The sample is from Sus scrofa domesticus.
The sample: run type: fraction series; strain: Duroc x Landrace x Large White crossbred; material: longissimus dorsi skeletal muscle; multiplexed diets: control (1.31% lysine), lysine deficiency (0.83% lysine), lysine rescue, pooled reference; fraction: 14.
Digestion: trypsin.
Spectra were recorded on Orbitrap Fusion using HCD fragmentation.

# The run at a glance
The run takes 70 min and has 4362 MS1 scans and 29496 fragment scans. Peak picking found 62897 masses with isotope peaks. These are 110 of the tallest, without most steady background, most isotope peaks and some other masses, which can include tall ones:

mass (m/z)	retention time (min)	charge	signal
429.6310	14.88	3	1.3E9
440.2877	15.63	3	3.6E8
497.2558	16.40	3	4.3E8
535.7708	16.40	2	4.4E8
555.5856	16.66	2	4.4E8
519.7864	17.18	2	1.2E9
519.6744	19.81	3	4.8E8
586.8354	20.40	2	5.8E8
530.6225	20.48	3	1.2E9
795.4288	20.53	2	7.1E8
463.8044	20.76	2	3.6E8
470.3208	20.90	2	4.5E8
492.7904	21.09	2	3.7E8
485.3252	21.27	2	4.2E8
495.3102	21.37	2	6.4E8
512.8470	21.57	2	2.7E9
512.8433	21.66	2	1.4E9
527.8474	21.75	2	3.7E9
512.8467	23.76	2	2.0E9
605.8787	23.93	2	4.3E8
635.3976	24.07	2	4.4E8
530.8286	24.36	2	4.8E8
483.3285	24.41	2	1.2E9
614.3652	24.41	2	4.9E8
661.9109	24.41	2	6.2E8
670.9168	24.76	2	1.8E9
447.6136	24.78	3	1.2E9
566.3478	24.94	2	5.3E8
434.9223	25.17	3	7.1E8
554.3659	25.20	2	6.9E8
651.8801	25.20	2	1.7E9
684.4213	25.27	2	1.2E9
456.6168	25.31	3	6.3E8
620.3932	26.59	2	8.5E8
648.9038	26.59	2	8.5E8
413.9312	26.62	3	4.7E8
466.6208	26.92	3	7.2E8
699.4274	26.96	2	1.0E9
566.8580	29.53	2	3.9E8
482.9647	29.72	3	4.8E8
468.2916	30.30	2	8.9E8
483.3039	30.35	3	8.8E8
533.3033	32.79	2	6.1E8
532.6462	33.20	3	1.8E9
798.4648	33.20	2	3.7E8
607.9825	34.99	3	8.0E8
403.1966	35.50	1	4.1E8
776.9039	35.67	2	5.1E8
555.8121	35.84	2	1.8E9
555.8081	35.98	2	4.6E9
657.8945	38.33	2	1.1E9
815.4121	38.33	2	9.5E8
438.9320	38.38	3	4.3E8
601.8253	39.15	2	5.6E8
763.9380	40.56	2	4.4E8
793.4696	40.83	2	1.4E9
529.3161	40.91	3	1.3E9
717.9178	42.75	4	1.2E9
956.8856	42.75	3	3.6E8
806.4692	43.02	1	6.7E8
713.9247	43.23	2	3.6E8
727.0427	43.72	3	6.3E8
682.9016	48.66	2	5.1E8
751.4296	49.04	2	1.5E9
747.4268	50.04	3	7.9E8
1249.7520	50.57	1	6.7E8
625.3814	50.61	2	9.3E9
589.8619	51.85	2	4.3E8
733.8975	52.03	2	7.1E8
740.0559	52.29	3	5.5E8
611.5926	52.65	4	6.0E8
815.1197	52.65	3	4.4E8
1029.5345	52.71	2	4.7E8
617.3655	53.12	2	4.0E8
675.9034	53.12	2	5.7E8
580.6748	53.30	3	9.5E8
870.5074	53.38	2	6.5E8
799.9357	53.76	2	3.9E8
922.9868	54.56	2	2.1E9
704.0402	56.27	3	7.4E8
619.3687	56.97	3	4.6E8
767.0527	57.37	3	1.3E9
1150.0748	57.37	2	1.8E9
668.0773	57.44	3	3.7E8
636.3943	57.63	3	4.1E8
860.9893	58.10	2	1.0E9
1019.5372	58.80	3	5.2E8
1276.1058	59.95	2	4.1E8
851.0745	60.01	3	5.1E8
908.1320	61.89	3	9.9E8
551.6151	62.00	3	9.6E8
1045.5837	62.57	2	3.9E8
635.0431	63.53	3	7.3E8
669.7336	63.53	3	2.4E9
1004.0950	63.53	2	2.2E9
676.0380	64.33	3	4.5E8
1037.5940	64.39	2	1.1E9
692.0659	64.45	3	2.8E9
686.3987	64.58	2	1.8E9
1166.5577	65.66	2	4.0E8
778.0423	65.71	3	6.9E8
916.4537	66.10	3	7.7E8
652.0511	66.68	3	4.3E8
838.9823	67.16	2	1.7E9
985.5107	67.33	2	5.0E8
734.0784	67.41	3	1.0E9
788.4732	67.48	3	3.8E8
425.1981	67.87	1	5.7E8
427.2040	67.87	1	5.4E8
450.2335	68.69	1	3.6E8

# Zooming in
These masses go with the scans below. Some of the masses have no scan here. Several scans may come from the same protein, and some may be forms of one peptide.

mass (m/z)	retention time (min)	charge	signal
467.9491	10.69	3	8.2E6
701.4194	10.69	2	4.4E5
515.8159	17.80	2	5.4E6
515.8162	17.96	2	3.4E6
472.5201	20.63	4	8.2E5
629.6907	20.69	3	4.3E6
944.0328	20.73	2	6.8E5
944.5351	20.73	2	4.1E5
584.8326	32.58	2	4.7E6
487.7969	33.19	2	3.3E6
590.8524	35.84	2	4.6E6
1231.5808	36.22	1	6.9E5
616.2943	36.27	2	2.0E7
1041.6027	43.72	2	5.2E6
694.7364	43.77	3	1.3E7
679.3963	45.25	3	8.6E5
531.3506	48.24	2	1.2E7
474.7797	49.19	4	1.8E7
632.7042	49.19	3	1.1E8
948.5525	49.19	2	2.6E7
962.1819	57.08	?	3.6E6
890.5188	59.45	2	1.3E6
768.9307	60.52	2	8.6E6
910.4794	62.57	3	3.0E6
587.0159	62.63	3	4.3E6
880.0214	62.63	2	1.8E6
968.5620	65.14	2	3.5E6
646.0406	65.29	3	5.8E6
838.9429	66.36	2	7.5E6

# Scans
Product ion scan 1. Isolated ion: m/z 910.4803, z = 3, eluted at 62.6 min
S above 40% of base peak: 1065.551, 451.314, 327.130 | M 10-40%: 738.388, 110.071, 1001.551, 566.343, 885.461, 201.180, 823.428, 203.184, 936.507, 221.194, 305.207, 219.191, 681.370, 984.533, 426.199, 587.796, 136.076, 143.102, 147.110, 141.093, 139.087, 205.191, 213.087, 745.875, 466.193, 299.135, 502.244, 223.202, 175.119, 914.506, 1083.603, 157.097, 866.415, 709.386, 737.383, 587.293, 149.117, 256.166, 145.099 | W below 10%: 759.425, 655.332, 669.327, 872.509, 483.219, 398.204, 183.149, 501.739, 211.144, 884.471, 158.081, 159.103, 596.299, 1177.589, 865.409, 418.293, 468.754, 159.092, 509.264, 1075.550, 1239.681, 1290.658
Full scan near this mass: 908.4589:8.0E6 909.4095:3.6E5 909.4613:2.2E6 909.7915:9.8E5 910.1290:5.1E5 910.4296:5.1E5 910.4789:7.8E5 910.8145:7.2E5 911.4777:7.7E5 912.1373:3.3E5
Peak labels: 451.314 is y1+ | 566.343 is y2+ | 681.370 is y3+ | 738.388 is y4+ | 885.461 is y5+ | 984.533 is y6+ | 1083.603 is y7+ | 1239.681 is y9+ | 509.264 is b2+ | 596.299 is b3+ | 709.386 is b4+ | 823.428 is b5+ | 936.507 is b6+ | 1065.551 is b7+ | 759.425 is b5-CH4SO+ | 872.509 is b6-CH4SO+ | 1001.551 is b7-CH4SO+ | 256.166 is int(VGV) | 327.130 is int(PDN) | 426.199 is int(PDNV) | 483.219 is int(PDNVG)
Match: [iTRAQ8plex]-GM[Oxidation]SLNLEPDNVGVVVFGN[Deamidated]DK[iTRAQ8plex]
Chance of being right: 99%
Other contenders: -

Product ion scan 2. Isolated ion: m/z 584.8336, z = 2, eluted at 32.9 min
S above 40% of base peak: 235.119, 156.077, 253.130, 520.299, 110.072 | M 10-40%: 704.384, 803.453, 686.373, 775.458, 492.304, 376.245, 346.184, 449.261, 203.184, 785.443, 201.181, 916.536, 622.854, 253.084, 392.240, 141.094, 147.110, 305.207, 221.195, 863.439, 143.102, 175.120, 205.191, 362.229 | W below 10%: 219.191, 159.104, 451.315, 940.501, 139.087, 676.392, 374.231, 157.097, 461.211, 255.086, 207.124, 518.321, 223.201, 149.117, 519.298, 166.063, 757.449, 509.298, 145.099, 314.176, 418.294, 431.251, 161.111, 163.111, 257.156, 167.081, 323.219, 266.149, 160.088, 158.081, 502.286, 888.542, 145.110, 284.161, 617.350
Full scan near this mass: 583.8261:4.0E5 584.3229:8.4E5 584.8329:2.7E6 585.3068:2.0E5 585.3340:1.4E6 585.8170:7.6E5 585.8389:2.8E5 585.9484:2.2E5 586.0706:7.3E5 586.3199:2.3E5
Peak labels: 156.077 is y1+ | 253.130 is y2+ | 392.240 is b1+ | 449.261 is b2+ | 520.299 is b3+ | 617.350 is b4+ | 704.384 is b5+ | 803.453 is b6+ | 916.536 is b7+ | 235.119 is y2-H2O+ | 431.251 is b2-H2O+ | 502.286 is b3-H2O+ | 686.373 is b5-H2O+ | 785.443 is b6-H2O+ | 492.304 is a3+ | 676.392 is a5+ | 775.458 is a6+ | 888.542 is a7+ | 266.149 is int(PSV-H2O) | 284.161 is int(PSV) | 110.072 is imm(H)
Match: [iTRAQ8plex]-SGAPSVLPH
Chance of being right: 99%
Other contenders: -

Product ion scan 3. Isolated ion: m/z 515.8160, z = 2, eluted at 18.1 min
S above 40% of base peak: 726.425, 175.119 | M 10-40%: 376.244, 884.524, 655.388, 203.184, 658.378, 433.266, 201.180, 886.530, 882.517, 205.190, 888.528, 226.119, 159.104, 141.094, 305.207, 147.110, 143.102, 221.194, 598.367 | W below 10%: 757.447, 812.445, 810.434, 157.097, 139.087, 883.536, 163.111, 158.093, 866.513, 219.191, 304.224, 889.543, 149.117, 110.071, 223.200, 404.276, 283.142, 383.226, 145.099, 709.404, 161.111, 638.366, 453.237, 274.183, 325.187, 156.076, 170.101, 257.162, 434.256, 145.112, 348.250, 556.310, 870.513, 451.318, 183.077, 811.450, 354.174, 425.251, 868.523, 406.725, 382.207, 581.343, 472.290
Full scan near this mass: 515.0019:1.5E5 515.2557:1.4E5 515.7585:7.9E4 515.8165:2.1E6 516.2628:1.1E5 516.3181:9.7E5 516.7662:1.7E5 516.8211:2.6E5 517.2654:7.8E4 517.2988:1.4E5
Peak labels: 175.119 is y1+ | 274.183 is y2+ | 598.367 is y5+ | 655.388 is y6+ | 376.244 is b1+ | 433.266 is b2+ | 658.378 is b4+ | 757.447 is b5+ | 158.093 is y1-NH3+ | 257.162 is y2-NH3+ | 581.343 is y5-NH3+ | 638.366 is y6-NH3+ | 348.250 is a1+ | 325.187 is int(PQV) | 382.207 is int(GPQV)
Match: [iTRAQ8plex]-AGPQVVR
Chance of being right: 95%
Other contenders: -

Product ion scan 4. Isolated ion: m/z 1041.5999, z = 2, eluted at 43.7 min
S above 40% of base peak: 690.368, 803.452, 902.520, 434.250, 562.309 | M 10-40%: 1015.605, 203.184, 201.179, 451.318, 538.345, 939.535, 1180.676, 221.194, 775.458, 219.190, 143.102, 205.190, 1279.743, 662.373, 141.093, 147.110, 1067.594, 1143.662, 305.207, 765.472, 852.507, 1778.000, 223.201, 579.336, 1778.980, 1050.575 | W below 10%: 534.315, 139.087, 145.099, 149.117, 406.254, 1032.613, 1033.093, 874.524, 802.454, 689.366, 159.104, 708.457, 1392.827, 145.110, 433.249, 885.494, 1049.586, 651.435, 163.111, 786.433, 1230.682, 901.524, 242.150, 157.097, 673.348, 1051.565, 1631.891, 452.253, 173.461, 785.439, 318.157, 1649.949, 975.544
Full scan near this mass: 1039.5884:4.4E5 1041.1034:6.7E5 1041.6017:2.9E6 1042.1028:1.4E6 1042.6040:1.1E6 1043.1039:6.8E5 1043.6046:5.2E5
Peak labels: 451.318 is y1+ | 538.345 is y2+ | 651.435 is y3+ | 708.457 is y4+ | 765.472 is y5+ | 852.507 is y6+ | 939.535 is y7+ | 1067.594 is y8+ | 1180.676 is y9+ | 1279.743 is y10+ | 1392.827 is y11+ | 434.250 is b1+ | 562.309 is b2+ | 690.368 is b3+ | 803.452 is b4+ | 902.520 is b5+ | 1015.605 is b6+ | 1143.662 is b7+ | 1230.682 is b8+ | 1631.891 is b13+ | 1049.586 is y8-H2O+ | 1050.575 is y8-NH3+ | 673.348 is b3-NH3+ | 785.439 is b4-H2O+ | 786.433 is b4-NH3+ | 885.494 is b5-NH3+ | 406.254 is a1+ | 534.315 is a2+ | 662.373 is a3+ | 775.458 is a4+ | 874.524 is a5+ | 1033.093 is parent-NH3++ | 242.150 is int(QI)
Match: [iTRAQ8plex]-EQQIVIQSSGGLSK[iTRAQ8plex]
Chance of being right: 99%
Other contenders: -

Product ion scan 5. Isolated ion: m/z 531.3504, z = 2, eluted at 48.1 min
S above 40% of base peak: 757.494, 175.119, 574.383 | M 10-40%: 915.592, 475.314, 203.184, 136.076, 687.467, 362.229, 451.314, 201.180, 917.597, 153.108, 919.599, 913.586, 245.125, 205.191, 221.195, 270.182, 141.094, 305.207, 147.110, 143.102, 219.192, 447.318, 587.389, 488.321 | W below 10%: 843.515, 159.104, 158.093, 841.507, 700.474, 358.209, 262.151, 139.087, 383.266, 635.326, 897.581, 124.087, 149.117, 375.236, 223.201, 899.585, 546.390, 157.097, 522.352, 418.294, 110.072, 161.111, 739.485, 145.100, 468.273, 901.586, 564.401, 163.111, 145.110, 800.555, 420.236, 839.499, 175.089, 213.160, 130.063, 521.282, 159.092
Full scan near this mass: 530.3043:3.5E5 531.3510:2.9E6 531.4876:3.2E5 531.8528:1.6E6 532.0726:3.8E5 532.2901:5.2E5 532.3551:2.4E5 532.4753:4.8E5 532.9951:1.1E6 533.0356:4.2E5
Peak labels: 175.119 is y1+ | 262.151 is y2+ | 375.236 is y3+ | 488.321 is y4+ | 587.389 is y5+ | 700.474 is y6+ | 362.229 is b1+ | 475.314 is b2+ | 574.383 is b3+ | 687.467 is b4+ | 800.555 is b5+ | 158.093 is y1-NH3+ | 245.125 is y2-NH3+ | 358.209 is y3-NH3+ | 447.318 is a2+ | 546.390 is a3+ | 522.352 is parent-H2O++
Match: [iTRAQ8plex]-GLVLLSR
Chance of being right: 99%
Other contenders: -

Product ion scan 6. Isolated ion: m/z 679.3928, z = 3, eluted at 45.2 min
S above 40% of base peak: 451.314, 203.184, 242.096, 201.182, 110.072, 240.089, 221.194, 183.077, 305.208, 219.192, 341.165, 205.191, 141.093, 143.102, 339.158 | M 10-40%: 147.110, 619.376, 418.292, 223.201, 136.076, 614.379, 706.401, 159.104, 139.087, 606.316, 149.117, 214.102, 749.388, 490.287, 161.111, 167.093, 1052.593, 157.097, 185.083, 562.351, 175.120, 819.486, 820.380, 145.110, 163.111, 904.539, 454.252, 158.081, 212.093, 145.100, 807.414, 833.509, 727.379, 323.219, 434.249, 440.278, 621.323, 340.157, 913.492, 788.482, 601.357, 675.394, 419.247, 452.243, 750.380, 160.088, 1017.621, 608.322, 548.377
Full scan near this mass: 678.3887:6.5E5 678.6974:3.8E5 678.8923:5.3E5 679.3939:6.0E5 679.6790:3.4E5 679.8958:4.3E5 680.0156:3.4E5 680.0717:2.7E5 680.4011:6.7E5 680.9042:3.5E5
Peak labels: nothing assigned
Match: not identified

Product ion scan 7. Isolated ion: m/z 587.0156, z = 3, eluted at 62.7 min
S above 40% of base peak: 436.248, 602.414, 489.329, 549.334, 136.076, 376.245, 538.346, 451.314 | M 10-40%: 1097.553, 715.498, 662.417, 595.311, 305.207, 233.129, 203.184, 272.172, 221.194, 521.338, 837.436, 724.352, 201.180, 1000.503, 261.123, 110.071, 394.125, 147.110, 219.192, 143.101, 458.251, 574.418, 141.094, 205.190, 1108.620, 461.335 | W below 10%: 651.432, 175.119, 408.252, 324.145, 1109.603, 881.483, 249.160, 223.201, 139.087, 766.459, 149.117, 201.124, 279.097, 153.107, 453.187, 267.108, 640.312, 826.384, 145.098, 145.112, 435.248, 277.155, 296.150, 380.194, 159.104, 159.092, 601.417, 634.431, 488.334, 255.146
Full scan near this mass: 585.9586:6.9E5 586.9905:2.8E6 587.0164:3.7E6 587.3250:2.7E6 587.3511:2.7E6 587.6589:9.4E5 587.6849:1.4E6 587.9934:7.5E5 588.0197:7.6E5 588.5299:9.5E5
Peak labels: 451.314 is y1+ | 538.346 is y2+ | 651.432 is y3+ | 766.459 is y4+ | 881.483 is y5+ | 376.245 is b1+ | 489.329 is b2+ | 602.414 is b3+ | 715.498 is b4+ | 1108.620 is b7+ | 461.335 is a2+ | 574.418 is a3+ | 394.125 is int(YDD) | 136.076 is imm(Y)
Match: [iTRAQ8plex]-ALIIYDDLSK[iTRAQ8plex]
Chance of being right: 99%
Other contenders: -

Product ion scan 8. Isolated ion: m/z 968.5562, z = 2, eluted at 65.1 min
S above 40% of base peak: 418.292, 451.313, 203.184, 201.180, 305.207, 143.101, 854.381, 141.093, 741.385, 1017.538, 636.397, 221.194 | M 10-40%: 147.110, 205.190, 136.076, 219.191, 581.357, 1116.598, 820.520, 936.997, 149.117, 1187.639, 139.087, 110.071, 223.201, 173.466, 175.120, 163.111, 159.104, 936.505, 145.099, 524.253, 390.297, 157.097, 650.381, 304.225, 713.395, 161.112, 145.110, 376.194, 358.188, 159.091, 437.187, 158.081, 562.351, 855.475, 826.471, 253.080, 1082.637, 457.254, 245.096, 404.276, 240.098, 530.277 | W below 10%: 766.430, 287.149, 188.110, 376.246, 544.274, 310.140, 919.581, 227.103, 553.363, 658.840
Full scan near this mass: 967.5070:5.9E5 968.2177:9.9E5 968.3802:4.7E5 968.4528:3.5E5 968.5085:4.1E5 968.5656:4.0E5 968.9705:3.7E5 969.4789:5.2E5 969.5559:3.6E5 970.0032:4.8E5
Peak labels: 451.313 is y1+ | 636.397 is y3+ | 820.520 is y5+ | 919.581 is y6+ | 1082.637 is y7+ | 418.292 is b1+ | 581.357 is b2+ | 741.385 is b3+ | 1017.538 is b5+ | 1116.598 is b6+ | 1187.639 is b7+ | 562.351 is y2-NH3+ | 390.297 is a1+ | 553.363 is a2+ | 713.395 is a3+ | 136.076 is imm(Y)
Match: [iTRAQ8plex]-LYC[Carbamidomethyl]IYVAIGQK[iTRAQ8plex]
Chance of being right: 99%
Other contenders: -

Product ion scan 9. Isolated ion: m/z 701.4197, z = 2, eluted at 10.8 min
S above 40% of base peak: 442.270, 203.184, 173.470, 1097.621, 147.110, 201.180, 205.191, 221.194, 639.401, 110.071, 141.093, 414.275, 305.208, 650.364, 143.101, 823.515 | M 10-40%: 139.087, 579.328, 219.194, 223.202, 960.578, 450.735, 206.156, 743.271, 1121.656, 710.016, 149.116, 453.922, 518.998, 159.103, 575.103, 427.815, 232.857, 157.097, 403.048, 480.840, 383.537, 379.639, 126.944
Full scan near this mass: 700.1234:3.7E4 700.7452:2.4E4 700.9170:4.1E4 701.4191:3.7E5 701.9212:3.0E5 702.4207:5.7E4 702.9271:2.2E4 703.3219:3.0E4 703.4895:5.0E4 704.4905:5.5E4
Peak labels: 639.401 is y3+ | 823.515 is y5+ | 960.578 is y6+ | 442.270 is b1+ | 579.328 is b2+ | 650.364 is b3+ | 414.275 is a1+ | 110.071 is imm(H)
Match: [iTRAQ8plex]-HHAISTK[iTRAQ8plex]
Chance of being right: 90%
Other contenders: -

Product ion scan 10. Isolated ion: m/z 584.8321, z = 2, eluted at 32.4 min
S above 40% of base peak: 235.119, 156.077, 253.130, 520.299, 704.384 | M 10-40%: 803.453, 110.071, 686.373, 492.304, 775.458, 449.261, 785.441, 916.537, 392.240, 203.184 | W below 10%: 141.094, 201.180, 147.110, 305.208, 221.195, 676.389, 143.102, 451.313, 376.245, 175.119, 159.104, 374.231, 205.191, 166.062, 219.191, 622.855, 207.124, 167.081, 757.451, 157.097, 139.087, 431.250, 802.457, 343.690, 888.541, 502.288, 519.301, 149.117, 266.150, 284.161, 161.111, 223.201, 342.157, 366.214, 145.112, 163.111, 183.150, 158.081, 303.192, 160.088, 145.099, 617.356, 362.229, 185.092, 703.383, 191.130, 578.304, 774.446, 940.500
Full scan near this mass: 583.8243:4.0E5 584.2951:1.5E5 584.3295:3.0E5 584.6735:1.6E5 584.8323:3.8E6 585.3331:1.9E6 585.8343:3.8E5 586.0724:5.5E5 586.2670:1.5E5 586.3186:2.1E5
The same precursor as scan 2. Recurring here: scan 2's b2+, b3+, b4+, b5+, b6+, b7+, y1+ and y2+.
Peak labels: 156.077 is y1+ | 253.130 is y2+ | 366.214 is y3+ | 392.240 is b1+ | 449.261 is b2+ | 520.299 is b3+ | 617.356 is b4+ | 704.384 is b5+ | 803.453 is b6+ | 916.537 is b7+ | 235.119 is y2-H2O+ | 431.250 is b2-H2O+ | 502.288 is b3-H2O+ | 686.373 is b5-H2O+ | 785.441 is b6-H2O+ | 492.304 is a3+ | 676.389 is a5+ | 775.458 is a6+ | 888.541 is a7+ | 157.097 is int(PS-CO) | 167.081 is int(PS-H2O) | 185.092 is int(PS) | 266.150 is int(PSV-H2O) | 284.161 is int(PSV) | 110.071 is imm(H)
Match: [iTRAQ8plex]-SGAPSVLPH
Chance of being right: 99%
Other contenders: -

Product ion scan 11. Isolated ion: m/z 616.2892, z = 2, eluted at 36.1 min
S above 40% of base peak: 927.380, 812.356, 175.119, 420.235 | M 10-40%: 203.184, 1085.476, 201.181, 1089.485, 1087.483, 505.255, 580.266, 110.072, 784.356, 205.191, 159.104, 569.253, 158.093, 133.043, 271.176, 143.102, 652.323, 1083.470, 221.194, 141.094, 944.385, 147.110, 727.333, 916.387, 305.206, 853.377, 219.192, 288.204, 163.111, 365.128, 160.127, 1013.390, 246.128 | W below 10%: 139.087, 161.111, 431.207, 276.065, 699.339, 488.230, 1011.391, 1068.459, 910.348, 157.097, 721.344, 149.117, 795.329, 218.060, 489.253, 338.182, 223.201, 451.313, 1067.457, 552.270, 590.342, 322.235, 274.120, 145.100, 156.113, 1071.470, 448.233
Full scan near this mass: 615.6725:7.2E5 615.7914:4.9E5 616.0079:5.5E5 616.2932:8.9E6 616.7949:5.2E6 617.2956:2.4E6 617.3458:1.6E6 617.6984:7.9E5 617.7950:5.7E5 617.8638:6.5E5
Peak labels: 175.119 is y1+ | 288.204 is y2+ | 448.233 is y3+ | 505.255 is y4+ | 652.323 is y5+ | 812.356 is y6+ | 420.235 is b1+ | 580.266 is b2+ | 727.333 is b3+ | 784.356 is b4+ | 944.385 is b5+ | 158.093 is y1-NH3+ | 271.176 is y2-NH3+ | 431.207 is y3-NH3+ | 488.230 is y4-NH3+ | 795.329 is y6-NH3+ | 552.270 is a2+ | 699.339 is a3+ | 916.387 is a5+ | 365.128 is int(C[Carbamidomethyl]FG) | 133.043 is imm(C(cam))
Match: [iTRAQ8plex]-DC[Carbamidomethyl]FGC[Carbamidomethyl]LR
Chance of being right: 99%
Other contenders: -

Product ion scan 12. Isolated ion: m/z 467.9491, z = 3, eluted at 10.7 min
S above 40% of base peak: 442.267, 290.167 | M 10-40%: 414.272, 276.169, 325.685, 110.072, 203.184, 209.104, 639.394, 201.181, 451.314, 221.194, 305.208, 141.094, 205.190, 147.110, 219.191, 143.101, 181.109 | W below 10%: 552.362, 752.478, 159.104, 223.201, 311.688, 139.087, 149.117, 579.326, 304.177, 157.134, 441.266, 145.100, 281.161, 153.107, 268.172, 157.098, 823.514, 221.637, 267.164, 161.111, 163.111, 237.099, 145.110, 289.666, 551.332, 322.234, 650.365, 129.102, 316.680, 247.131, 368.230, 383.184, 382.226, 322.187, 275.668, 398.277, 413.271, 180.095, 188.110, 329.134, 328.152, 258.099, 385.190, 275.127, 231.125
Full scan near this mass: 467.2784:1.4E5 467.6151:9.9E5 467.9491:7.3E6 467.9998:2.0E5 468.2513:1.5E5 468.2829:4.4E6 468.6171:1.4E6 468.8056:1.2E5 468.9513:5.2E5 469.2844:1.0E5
Same neutral mass as scan 9, in a different charge state and at about the same time. The peaks in common include that scan's b1+, b2+, b3+, y3+ and y5+.
Peak labels: 451.314 is y1+ | 552.362 is y2+ | 639.394 is y3+ | 752.478 is y4+ | 823.514 is y5+ | 442.267 is b1+ | 221.637 is b1++ | 579.326 is b2+ | 290.167 is b2++ | 650.365 is b3+ | 325.685 is b3++ | 382.226 is b4++ | 268.172 is y2-NH3++ | 311.688 is y3-NH3++ | 368.230 is y4-NH3++ | 281.161 is b2-H2O++ | 316.680 is b3-H2O++ | 414.272 is a1+ | 551.332 is a2+ | 181.109 is int(HA-CO) | 209.104 is int(HA) | 322.187 is int(HAI) | 110.072 is imm(H) | 305.208 is intact tag
Match: [iTRAQ8plex]-HHAISTK[iTRAQ8plex]
Chance of being right: 99%
Other contenders: -

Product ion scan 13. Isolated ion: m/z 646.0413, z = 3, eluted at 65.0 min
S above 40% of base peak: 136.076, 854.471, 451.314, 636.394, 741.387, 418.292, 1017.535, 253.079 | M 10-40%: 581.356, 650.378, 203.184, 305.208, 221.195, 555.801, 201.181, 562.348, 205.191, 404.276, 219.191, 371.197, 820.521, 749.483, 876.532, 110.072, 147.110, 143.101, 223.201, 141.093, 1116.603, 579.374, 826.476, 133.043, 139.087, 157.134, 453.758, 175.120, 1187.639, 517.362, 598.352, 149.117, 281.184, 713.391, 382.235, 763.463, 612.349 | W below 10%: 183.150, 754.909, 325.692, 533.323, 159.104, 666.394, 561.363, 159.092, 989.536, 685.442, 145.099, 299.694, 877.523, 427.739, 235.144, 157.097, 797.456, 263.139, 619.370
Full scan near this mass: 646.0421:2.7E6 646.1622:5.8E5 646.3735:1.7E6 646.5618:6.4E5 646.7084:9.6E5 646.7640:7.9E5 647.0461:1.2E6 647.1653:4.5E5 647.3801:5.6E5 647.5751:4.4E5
Same neutral mass as scan 8, at another charge and at about the same time. Shared peaks include that scan's b2+, b3+, b5+, b6+, b7+, y1+, y3+ and y5+.
Peak labels: 451.314 is y1+ | 579.374 is y2+ | 636.394 is y3+ | 749.483 is y4+ | 820.521 is y5+ | 418.292 is b1+ | 581.356 is b2+ | 741.387 is b3+ | 854.471 is b4+ | 1017.535 is b5+ | 1116.603 is b6+ | 1187.639 is b7+ | 561.363 is y2-H2O+ | 562.348 is y2-NH3+ | 619.370 is y3-NH3+ | 713.391 is a3+ | 826.476 is a4+ | 989.536 is a5+ | 235.144 is int(YV-CO) | 263.139 is int(YV) | 133.043 is imm(C(cam)) | 136.076 is imm(Y)
Match: [iTRAQ8plex]-LYC[Carbamidomethyl]IYVAIGQK[iTRAQ8plex]
Chance of being right: 99%
Other contenders: -

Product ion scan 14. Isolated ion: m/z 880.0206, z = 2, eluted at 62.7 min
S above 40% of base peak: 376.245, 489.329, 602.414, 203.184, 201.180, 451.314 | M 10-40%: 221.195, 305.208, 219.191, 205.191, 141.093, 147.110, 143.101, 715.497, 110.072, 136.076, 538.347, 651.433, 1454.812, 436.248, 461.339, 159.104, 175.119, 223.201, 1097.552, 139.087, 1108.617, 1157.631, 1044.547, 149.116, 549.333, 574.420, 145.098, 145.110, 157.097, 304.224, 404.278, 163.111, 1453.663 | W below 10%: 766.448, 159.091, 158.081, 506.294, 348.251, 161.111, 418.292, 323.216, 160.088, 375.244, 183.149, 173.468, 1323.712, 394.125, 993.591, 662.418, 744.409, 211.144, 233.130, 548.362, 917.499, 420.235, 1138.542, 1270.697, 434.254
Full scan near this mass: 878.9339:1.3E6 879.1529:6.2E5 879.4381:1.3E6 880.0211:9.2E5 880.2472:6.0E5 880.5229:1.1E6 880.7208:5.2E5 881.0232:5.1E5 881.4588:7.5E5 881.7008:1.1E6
The same neutral mass as scan 7, at another charge and at about the same time. Shared peaks include that scan's b2+, b3+, b4+, b7+, y1+, y2+, y3+ and y4+.
Peak labels: 451.314 is y1+ | 538.347 is y2+ | 651.433 is y3+ | 766.448 is y4+ | 1044.547 is y6+ | 1157.631 is y7+ | 1270.697 is y8+ | 376.245 is b1+ | 489.329 is b2+ | 602.414 is b3+ | 715.497 is b4+ | 993.591 is b6+ | 1108.617 is b7+ | 348.251 is a1+ | 461.339 is a2+ | 574.420 is a3+ | 394.125 is int(YDD) | 136.076 is imm(Y)
Match: [iTRAQ8plex]-ALIIYDDLSK[iTRAQ8plex]
Chance of being right: 99%
Other contenders: -

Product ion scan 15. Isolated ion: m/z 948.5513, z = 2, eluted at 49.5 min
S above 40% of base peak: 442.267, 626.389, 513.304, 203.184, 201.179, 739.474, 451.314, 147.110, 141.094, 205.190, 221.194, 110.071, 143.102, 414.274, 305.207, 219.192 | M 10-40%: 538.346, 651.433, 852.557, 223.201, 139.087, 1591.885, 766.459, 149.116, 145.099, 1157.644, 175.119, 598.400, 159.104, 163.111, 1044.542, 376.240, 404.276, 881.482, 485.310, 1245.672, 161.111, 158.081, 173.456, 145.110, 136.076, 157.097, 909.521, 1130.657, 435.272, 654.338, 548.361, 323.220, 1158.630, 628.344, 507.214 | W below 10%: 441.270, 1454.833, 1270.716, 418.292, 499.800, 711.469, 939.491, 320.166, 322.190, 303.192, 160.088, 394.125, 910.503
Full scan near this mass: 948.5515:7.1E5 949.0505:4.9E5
Compared with scan 14, the neutral mass is about 137.06 Da heavier. Recurring here: scan 14's y1+, y2+, y3+, y4+, y6+, y7+ and y8+. Moved by the same mass: that scan's b1+ to 513.304 (b2+ here), b2+ to 626.389 (b3+ here), b3+ to 739.474 (b4+ here), b4+ to 852.557 (b5+ here), b6+ to 1130.657 (b7+ here).
Peak labels: 451.314 is y1+ | 538.346 is y2+ | 651.433 is y3+ | 766.459 is y4+ | 881.482 is y5+ | 1044.542 is y6+ | 1157.644 is y7+ | 1270.716 is y8+ | 1454.833 is y10+ | 442.267 is b1+ | 513.304 is b2+ | 626.389 is b3+ | 739.474 is b4+ | 852.557 is b5+ | 1130.657 is b7+ | 1245.672 is b8+ | 414.274 is a1+ | 485.310 is a2+ | 598.400 is a3+ | 394.125 is int(YDD) | 110.071 is imm(H) | 136.076 is imm(Y)
Match: [iTRAQ8plex]-HALIIYDDLSK[iTRAQ8plex]
Chance of being right: 99%
Other contenders: -

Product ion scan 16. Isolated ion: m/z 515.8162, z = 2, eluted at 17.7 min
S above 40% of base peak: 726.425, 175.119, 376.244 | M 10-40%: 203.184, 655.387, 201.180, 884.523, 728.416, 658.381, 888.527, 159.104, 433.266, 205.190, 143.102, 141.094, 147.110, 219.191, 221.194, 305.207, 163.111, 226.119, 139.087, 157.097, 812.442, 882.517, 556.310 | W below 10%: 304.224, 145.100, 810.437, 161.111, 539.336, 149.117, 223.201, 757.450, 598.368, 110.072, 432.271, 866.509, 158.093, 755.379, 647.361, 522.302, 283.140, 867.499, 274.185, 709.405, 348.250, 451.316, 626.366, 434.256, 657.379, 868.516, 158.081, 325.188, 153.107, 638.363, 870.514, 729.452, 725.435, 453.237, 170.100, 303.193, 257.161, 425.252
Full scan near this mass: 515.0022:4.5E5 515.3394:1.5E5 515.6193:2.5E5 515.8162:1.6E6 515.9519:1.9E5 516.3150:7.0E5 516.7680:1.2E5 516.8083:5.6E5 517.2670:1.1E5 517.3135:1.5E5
The same precursor as scan 3 and at about the same time. Shared peaks include scan 3's b1+, b2+, b4+, b5+, y1+, y2+, y5+ and y6+.
Peak labels: 175.119 is y1+ | 274.185 is y2+ | 598.368 is y5+ | 655.387 is y6+ | 376.244 is b1+ | 433.266 is b2+ | 658.381 is b4+ | 757.450 is b5+ | 158.093 is y1-NH3+ | 257.161 is y2-NH3+ | 638.363 is y6-NH3+ | 348.250 is a1+ | 729.452 is a5+ | 283.140 is int(GPQ) | 325.188 is int(PQV)
Match: [iTRAQ8plex]-AGPQVVR
Chance of being right: 90%
Other contenders: -

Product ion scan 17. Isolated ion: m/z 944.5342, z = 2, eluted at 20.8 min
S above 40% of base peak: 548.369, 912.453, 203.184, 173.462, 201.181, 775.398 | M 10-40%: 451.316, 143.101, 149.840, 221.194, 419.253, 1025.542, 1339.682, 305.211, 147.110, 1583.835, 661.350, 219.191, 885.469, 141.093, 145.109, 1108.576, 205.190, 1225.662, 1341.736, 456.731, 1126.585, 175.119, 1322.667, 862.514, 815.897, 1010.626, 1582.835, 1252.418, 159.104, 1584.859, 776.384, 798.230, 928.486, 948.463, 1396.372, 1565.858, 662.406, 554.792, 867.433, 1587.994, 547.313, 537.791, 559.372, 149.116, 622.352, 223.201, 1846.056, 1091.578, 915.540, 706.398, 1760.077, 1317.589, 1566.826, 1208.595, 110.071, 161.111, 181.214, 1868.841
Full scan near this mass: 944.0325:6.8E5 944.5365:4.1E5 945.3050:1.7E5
Peak labels: 451.316 is y1+ | 548.369 is y2+ | 662.406 is y3+ | 862.514 is y5+ | 419.253 is b1+ | 547.313 is b2+ | 661.350 is b3+ | 775.398 is b4+ | 912.453 is b5+ | 456.731 is b5++ | 1025.542 is b6+ | 1126.585 is b7+ | 1225.662 is b8+ | 1339.682 is b9+ | 1108.576 is b7-H2O+ | 554.792 is b7-H2O++ | 1322.667 is b9-NH3+ | 110.071 is imm(H) | 305.211 is intact tag
Match: [iTRAQ8plex]-NQNNHLTVNPK[iTRAQ8plex] picked at isotope +1
Chance of being right: 99%
Other contenders: -

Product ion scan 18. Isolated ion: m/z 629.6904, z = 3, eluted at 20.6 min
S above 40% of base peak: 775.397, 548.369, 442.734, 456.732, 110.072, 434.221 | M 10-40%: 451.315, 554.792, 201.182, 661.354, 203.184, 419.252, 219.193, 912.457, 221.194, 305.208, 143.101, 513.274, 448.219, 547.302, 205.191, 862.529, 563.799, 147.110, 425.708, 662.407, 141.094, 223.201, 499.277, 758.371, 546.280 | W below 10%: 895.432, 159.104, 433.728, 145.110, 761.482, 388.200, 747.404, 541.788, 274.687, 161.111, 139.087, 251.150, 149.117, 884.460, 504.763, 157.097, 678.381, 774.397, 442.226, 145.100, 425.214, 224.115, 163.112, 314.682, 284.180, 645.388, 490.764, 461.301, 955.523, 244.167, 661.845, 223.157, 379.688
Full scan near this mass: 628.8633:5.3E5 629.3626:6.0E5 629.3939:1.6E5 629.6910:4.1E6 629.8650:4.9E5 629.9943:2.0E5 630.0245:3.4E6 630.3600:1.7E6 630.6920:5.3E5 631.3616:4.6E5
Peak labels: 451.315 is y1+ | 548.369 is y2+ | 274.687 is y2++ | 662.407 is y3+ | 761.482 is y4+ | 862.529 is y5+ | 419.252 is b1+ | 661.354 is b3+ | 775.397 is b4+ | 912.457 is b5+ | 456.732 is b5++ | 513.274 is b6++ | 563.799 is b7++ | 645.388 is y3-NH3+ | 758.371 is b4-NH3+ | 895.432 is b5-NH3+ | 448.219 is b5-NH3++ | 504.763 is b6-NH3++ | 554.792 is b7-H2O++ | 661.845 is b9-NH3++ | 747.404 is a4+ | 884.460 is a5+ | 223.157 is int(HL-CO) | 251.150 is int(HL) | 110.072 is imm(H)
Match: [iTRAQ8plex]-NQNNHLTVNPK[iTRAQ8plex]
Chance of being right: 99%
Other contenders: -

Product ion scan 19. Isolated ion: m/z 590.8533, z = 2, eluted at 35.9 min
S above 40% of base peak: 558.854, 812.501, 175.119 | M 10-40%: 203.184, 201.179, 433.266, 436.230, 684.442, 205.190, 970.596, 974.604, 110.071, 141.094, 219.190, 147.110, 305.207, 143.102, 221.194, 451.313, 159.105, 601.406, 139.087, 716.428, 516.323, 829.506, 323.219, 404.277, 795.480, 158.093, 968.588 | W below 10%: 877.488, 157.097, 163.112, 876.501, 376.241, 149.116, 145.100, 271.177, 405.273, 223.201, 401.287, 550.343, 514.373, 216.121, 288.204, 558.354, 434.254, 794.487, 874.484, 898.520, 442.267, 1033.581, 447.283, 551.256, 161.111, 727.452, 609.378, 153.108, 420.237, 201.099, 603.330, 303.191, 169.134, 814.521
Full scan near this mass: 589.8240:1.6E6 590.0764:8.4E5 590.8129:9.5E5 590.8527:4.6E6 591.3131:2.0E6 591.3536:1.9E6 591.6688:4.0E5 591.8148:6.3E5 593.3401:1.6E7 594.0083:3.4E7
Peak labels: 175.119 is y1+ | 288.204 is y2+ | 401.287 is y3+ | 514.373 is y4+ | 601.406 is y5+ | 158.093 is y1-NH3+ | 271.177 is y2-NH3+ | 684.442 is y6-CH4SO+ | 716.428 is b4-CH4SO+ | 829.506 is b5-CH4SO+ | 405.273 is a1+ | 558.854 is parent-CH4SO++
Match: [iTRAQ8plex]-QM[Oxidation]SLLLR
Chance of being right: 98%
Other contenders: -

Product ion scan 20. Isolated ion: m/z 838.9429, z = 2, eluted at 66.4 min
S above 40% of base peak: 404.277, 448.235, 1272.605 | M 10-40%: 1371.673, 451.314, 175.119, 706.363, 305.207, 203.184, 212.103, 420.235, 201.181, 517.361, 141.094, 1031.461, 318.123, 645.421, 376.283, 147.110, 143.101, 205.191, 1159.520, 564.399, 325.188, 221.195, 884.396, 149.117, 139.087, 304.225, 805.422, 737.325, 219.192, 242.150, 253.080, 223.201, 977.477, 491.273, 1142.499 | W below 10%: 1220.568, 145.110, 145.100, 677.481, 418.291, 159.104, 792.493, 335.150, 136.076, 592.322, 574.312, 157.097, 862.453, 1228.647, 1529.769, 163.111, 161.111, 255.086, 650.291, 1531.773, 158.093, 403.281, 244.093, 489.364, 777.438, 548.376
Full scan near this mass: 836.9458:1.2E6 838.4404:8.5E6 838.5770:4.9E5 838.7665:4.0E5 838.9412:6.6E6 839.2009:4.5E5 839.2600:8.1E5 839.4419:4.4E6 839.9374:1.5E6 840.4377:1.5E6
Peak labels: 175.119 is y1+ | 335.150 is y2+ | 448.235 is y3+ | 650.291 is y5+ | 737.325 is y6+ | 884.396 is y7+ | 1031.461 is y8+ | 1159.520 is y9+ | 1272.605 is y10+ | 404.277 is b1+ | 517.361 is b2+ | 645.421 is b3+ | 792.493 is b4+ | 1228.647 is b8+ | 158.093 is y1-NH3+ | 318.123 is y2-NH3+ | 1142.499 is y9-NH3+ | 376.283 is a1+ | 489.364 is a2+ | 242.150 is int(LQ)
Match: [iTRAQ8plex]-VLQFFSSDIC[Carbamidomethyl]R picked at isotope +1
Chance of being right: 99%
Other contenders: -

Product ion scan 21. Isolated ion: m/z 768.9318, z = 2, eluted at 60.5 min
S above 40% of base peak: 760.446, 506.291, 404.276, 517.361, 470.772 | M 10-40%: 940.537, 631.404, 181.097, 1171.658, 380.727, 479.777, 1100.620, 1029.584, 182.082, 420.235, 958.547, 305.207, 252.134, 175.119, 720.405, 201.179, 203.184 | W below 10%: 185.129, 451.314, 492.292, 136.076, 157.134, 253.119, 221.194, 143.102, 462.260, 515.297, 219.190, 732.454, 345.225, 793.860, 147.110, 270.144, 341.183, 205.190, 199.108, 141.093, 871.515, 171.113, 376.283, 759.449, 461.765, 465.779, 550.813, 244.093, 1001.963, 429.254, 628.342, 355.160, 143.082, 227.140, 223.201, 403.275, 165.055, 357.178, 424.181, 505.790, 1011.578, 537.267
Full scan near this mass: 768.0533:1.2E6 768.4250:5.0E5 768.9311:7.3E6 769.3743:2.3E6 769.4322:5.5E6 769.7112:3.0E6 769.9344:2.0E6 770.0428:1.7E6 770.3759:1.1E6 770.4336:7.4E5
Peak labels: 182.082 is y1+ | 253.119 is y2+ | 404.276 is b1+ | 517.361 is b2+ | 631.404 is b3+ | 760.446 is b4+ | 958.547 is b6+ | 1029.584 is b7+ | 1100.620 is b8+ | 1171.658 is b9+ | 940.537 is b6-H2O+ | 1011.578 is b7-H2O+ | 376.283 is a1+ | 732.454 is a4+ | 143.082 is int(AA) | 157.134 is int(AL-CO) | 171.113 is int(PT-CO) | 181.097 is int(PT-H2O) | 185.129 is int(AL) | 199.108 is int(PT) | 244.093 is int(NE) | 252.134 is int(PTA-H2O) | 270.144 is int(PTA) | 341.183 is int(PTAA) | 357.178 is int(INE) | 136.076 is imm(Y)
Match: [iTRAQ8plex]-VINEPTAAALAY
Chance of being right: 99%
Other contenders: -

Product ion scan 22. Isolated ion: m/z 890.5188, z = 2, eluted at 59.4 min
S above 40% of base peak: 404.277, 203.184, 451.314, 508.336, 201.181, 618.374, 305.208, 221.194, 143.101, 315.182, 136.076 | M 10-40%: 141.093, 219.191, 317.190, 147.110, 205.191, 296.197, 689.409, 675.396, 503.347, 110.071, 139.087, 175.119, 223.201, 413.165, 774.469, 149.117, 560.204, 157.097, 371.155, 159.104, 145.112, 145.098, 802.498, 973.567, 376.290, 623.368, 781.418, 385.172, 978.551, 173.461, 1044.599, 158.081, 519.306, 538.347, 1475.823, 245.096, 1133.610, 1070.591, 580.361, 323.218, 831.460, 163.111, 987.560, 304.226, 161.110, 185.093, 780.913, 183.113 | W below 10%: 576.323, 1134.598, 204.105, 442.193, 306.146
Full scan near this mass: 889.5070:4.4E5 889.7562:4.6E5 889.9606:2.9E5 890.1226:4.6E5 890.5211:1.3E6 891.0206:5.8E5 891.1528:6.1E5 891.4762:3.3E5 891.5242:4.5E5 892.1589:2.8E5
Peak labels: 451.314 is y1+ | 508.336 is y2+ | 623.368 is y3+ | 978.551 is y7+ | 404.277 is b1+ | 503.347 is b2+ | 618.374 is b3+ | 689.409 is b4+ | 802.498 is b5+ | 973.567 is b7+ | 1044.599 is b8+ | 376.290 is a1+
Match: [iTRAQ8plex]-VVDALGNAIDGK[iTRAQ8plex]
Chance of being right: 99%
Other contenders: -

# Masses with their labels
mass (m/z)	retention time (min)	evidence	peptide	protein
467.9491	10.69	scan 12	[iTRAQ8plex]-HHAISTK[iTRAQ8plex]	CANX
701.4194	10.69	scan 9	[iTRAQ8plex]-HHAISTK[iTRAQ8plex]	CANX
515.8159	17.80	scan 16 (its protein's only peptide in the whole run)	[iTRAQ8plex]-AGPQVVR	TNXB (rests on one peptide)
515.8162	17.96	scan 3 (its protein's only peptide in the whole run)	[iTRAQ8plex]-AGPQVVR	TNXB (rests on one peptide)
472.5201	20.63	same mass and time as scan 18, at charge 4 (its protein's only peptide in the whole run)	[iTRAQ8plex]-NQNNHLTVNPK[iTRAQ8plex]	GBP7 (rests on one peptide)
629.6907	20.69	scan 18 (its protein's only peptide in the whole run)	[iTRAQ8plex]-NQNNHLTVNPK[iTRAQ8plex]	GBP7 (rests on one peptide)
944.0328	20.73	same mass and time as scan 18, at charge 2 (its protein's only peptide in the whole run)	[iTRAQ8plex]-NQNNHLTVNPK[iTRAQ8plex]	GBP7 (rests on one peptide)
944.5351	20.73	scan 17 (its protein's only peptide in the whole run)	[iTRAQ8plex]-NQNNHLTVNPK[iTRAQ8plex] picked at isotope +1	GBP7 (rests on one peptide)
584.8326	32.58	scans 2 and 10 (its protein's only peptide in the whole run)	[iTRAQ8plex]-SGAPSVLPH	CAMK2A (rests on one peptide)
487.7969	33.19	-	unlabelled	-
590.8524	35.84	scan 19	[iTRAQ8plex]-QM[Oxidation]SLLLR	ATP5F1A
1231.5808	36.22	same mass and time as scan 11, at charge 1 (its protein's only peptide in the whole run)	[iTRAQ8plex]-DC[Carbamidomethyl]FGC[Carbamidomethyl]LR	BANF1 (rests on one peptide)
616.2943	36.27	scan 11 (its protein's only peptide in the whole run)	[iTRAQ8plex]-DC[Carbamidomethyl]FGC[Carbamidomethyl]LR	BANF1 (rests on one peptide)
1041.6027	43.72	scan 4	[iTRAQ8plex]-EQQIVIQSSGGLSK[iTRAQ8plex]	HSPA9
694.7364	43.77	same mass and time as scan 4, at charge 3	[iTRAQ8plex]-EQQIVIQSSGGLSK[iTRAQ8plex]	HSPA9
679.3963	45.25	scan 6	unlabelled	-
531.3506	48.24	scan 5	[iTRAQ8plex]-GLVLLSR	CANX
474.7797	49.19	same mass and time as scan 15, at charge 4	[iTRAQ8plex]-HALIIYDDLSK[iTRAQ8plex]	ATP5F1A
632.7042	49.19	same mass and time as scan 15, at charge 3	[iTRAQ8plex]-HALIIYDDLSK[iTRAQ8plex]	ATP5F1A
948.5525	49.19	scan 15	[iTRAQ8plex]-HALIIYDDLSK[iTRAQ8plex]	ATP5F1A
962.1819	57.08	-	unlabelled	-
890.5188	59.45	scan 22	[iTRAQ8plex]-VVDALGNAIDGK[iTRAQ8plex]	ATP5F1A
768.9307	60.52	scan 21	[iTRAQ8plex]-VINEPTAAALAY	HSPA9
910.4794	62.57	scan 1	[iTRAQ8plex]-GM[Oxidation]SLNLEPDNVGVVVFGN[Deamidated]DK[iTRAQ8plex]	ATP5F1A
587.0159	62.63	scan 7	[iTRAQ8plex]-ALIIYDDLSK[iTRAQ8plex]	ATP5F1A
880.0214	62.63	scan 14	[iTRAQ8plex]-ALIIYDDLSK[iTRAQ8plex]	ATP5F1A
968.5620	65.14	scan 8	[iTRAQ8plex]-LYC[Carbamidomethyl]IYVAIGQK[iTRAQ8plex]	ATP5F1A
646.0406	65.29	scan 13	[iTRAQ8plex]-LYC[Carbamidomethyl]IYVAIGQK[iTRAQ8plex]	ATP5F1A
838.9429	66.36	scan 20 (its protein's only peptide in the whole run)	[iTRAQ8plex]-VLQFFSSDIC[Carbamidomethyl]R picked at isotope +1	CD36 (rests on one peptide)

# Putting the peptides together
- Scans 1, 7, 8, 13, 14, 15, 19 and 22: 6 peptides of ATP synthase F(1) complex subunit alpha, mitochondrial (ATP5F1A, P80021). These scans cover residues 104-123, 150-161, 242-252, 306-316 and 323-329 of its 553 residues.
- Scans 4 and 21: 2 peptides of Stress-70 protein, mitochondrial (HSPA9, A0A287ADJ2). These scans cover residues 219-230 and 542-555 of its 679 residues.
- Scans 5, 9 and 12: 2 peptides of Calnexin (CANX, A0A8D1CNX4). These scans cover residues 120-126 and 129-135 of its 615 residues.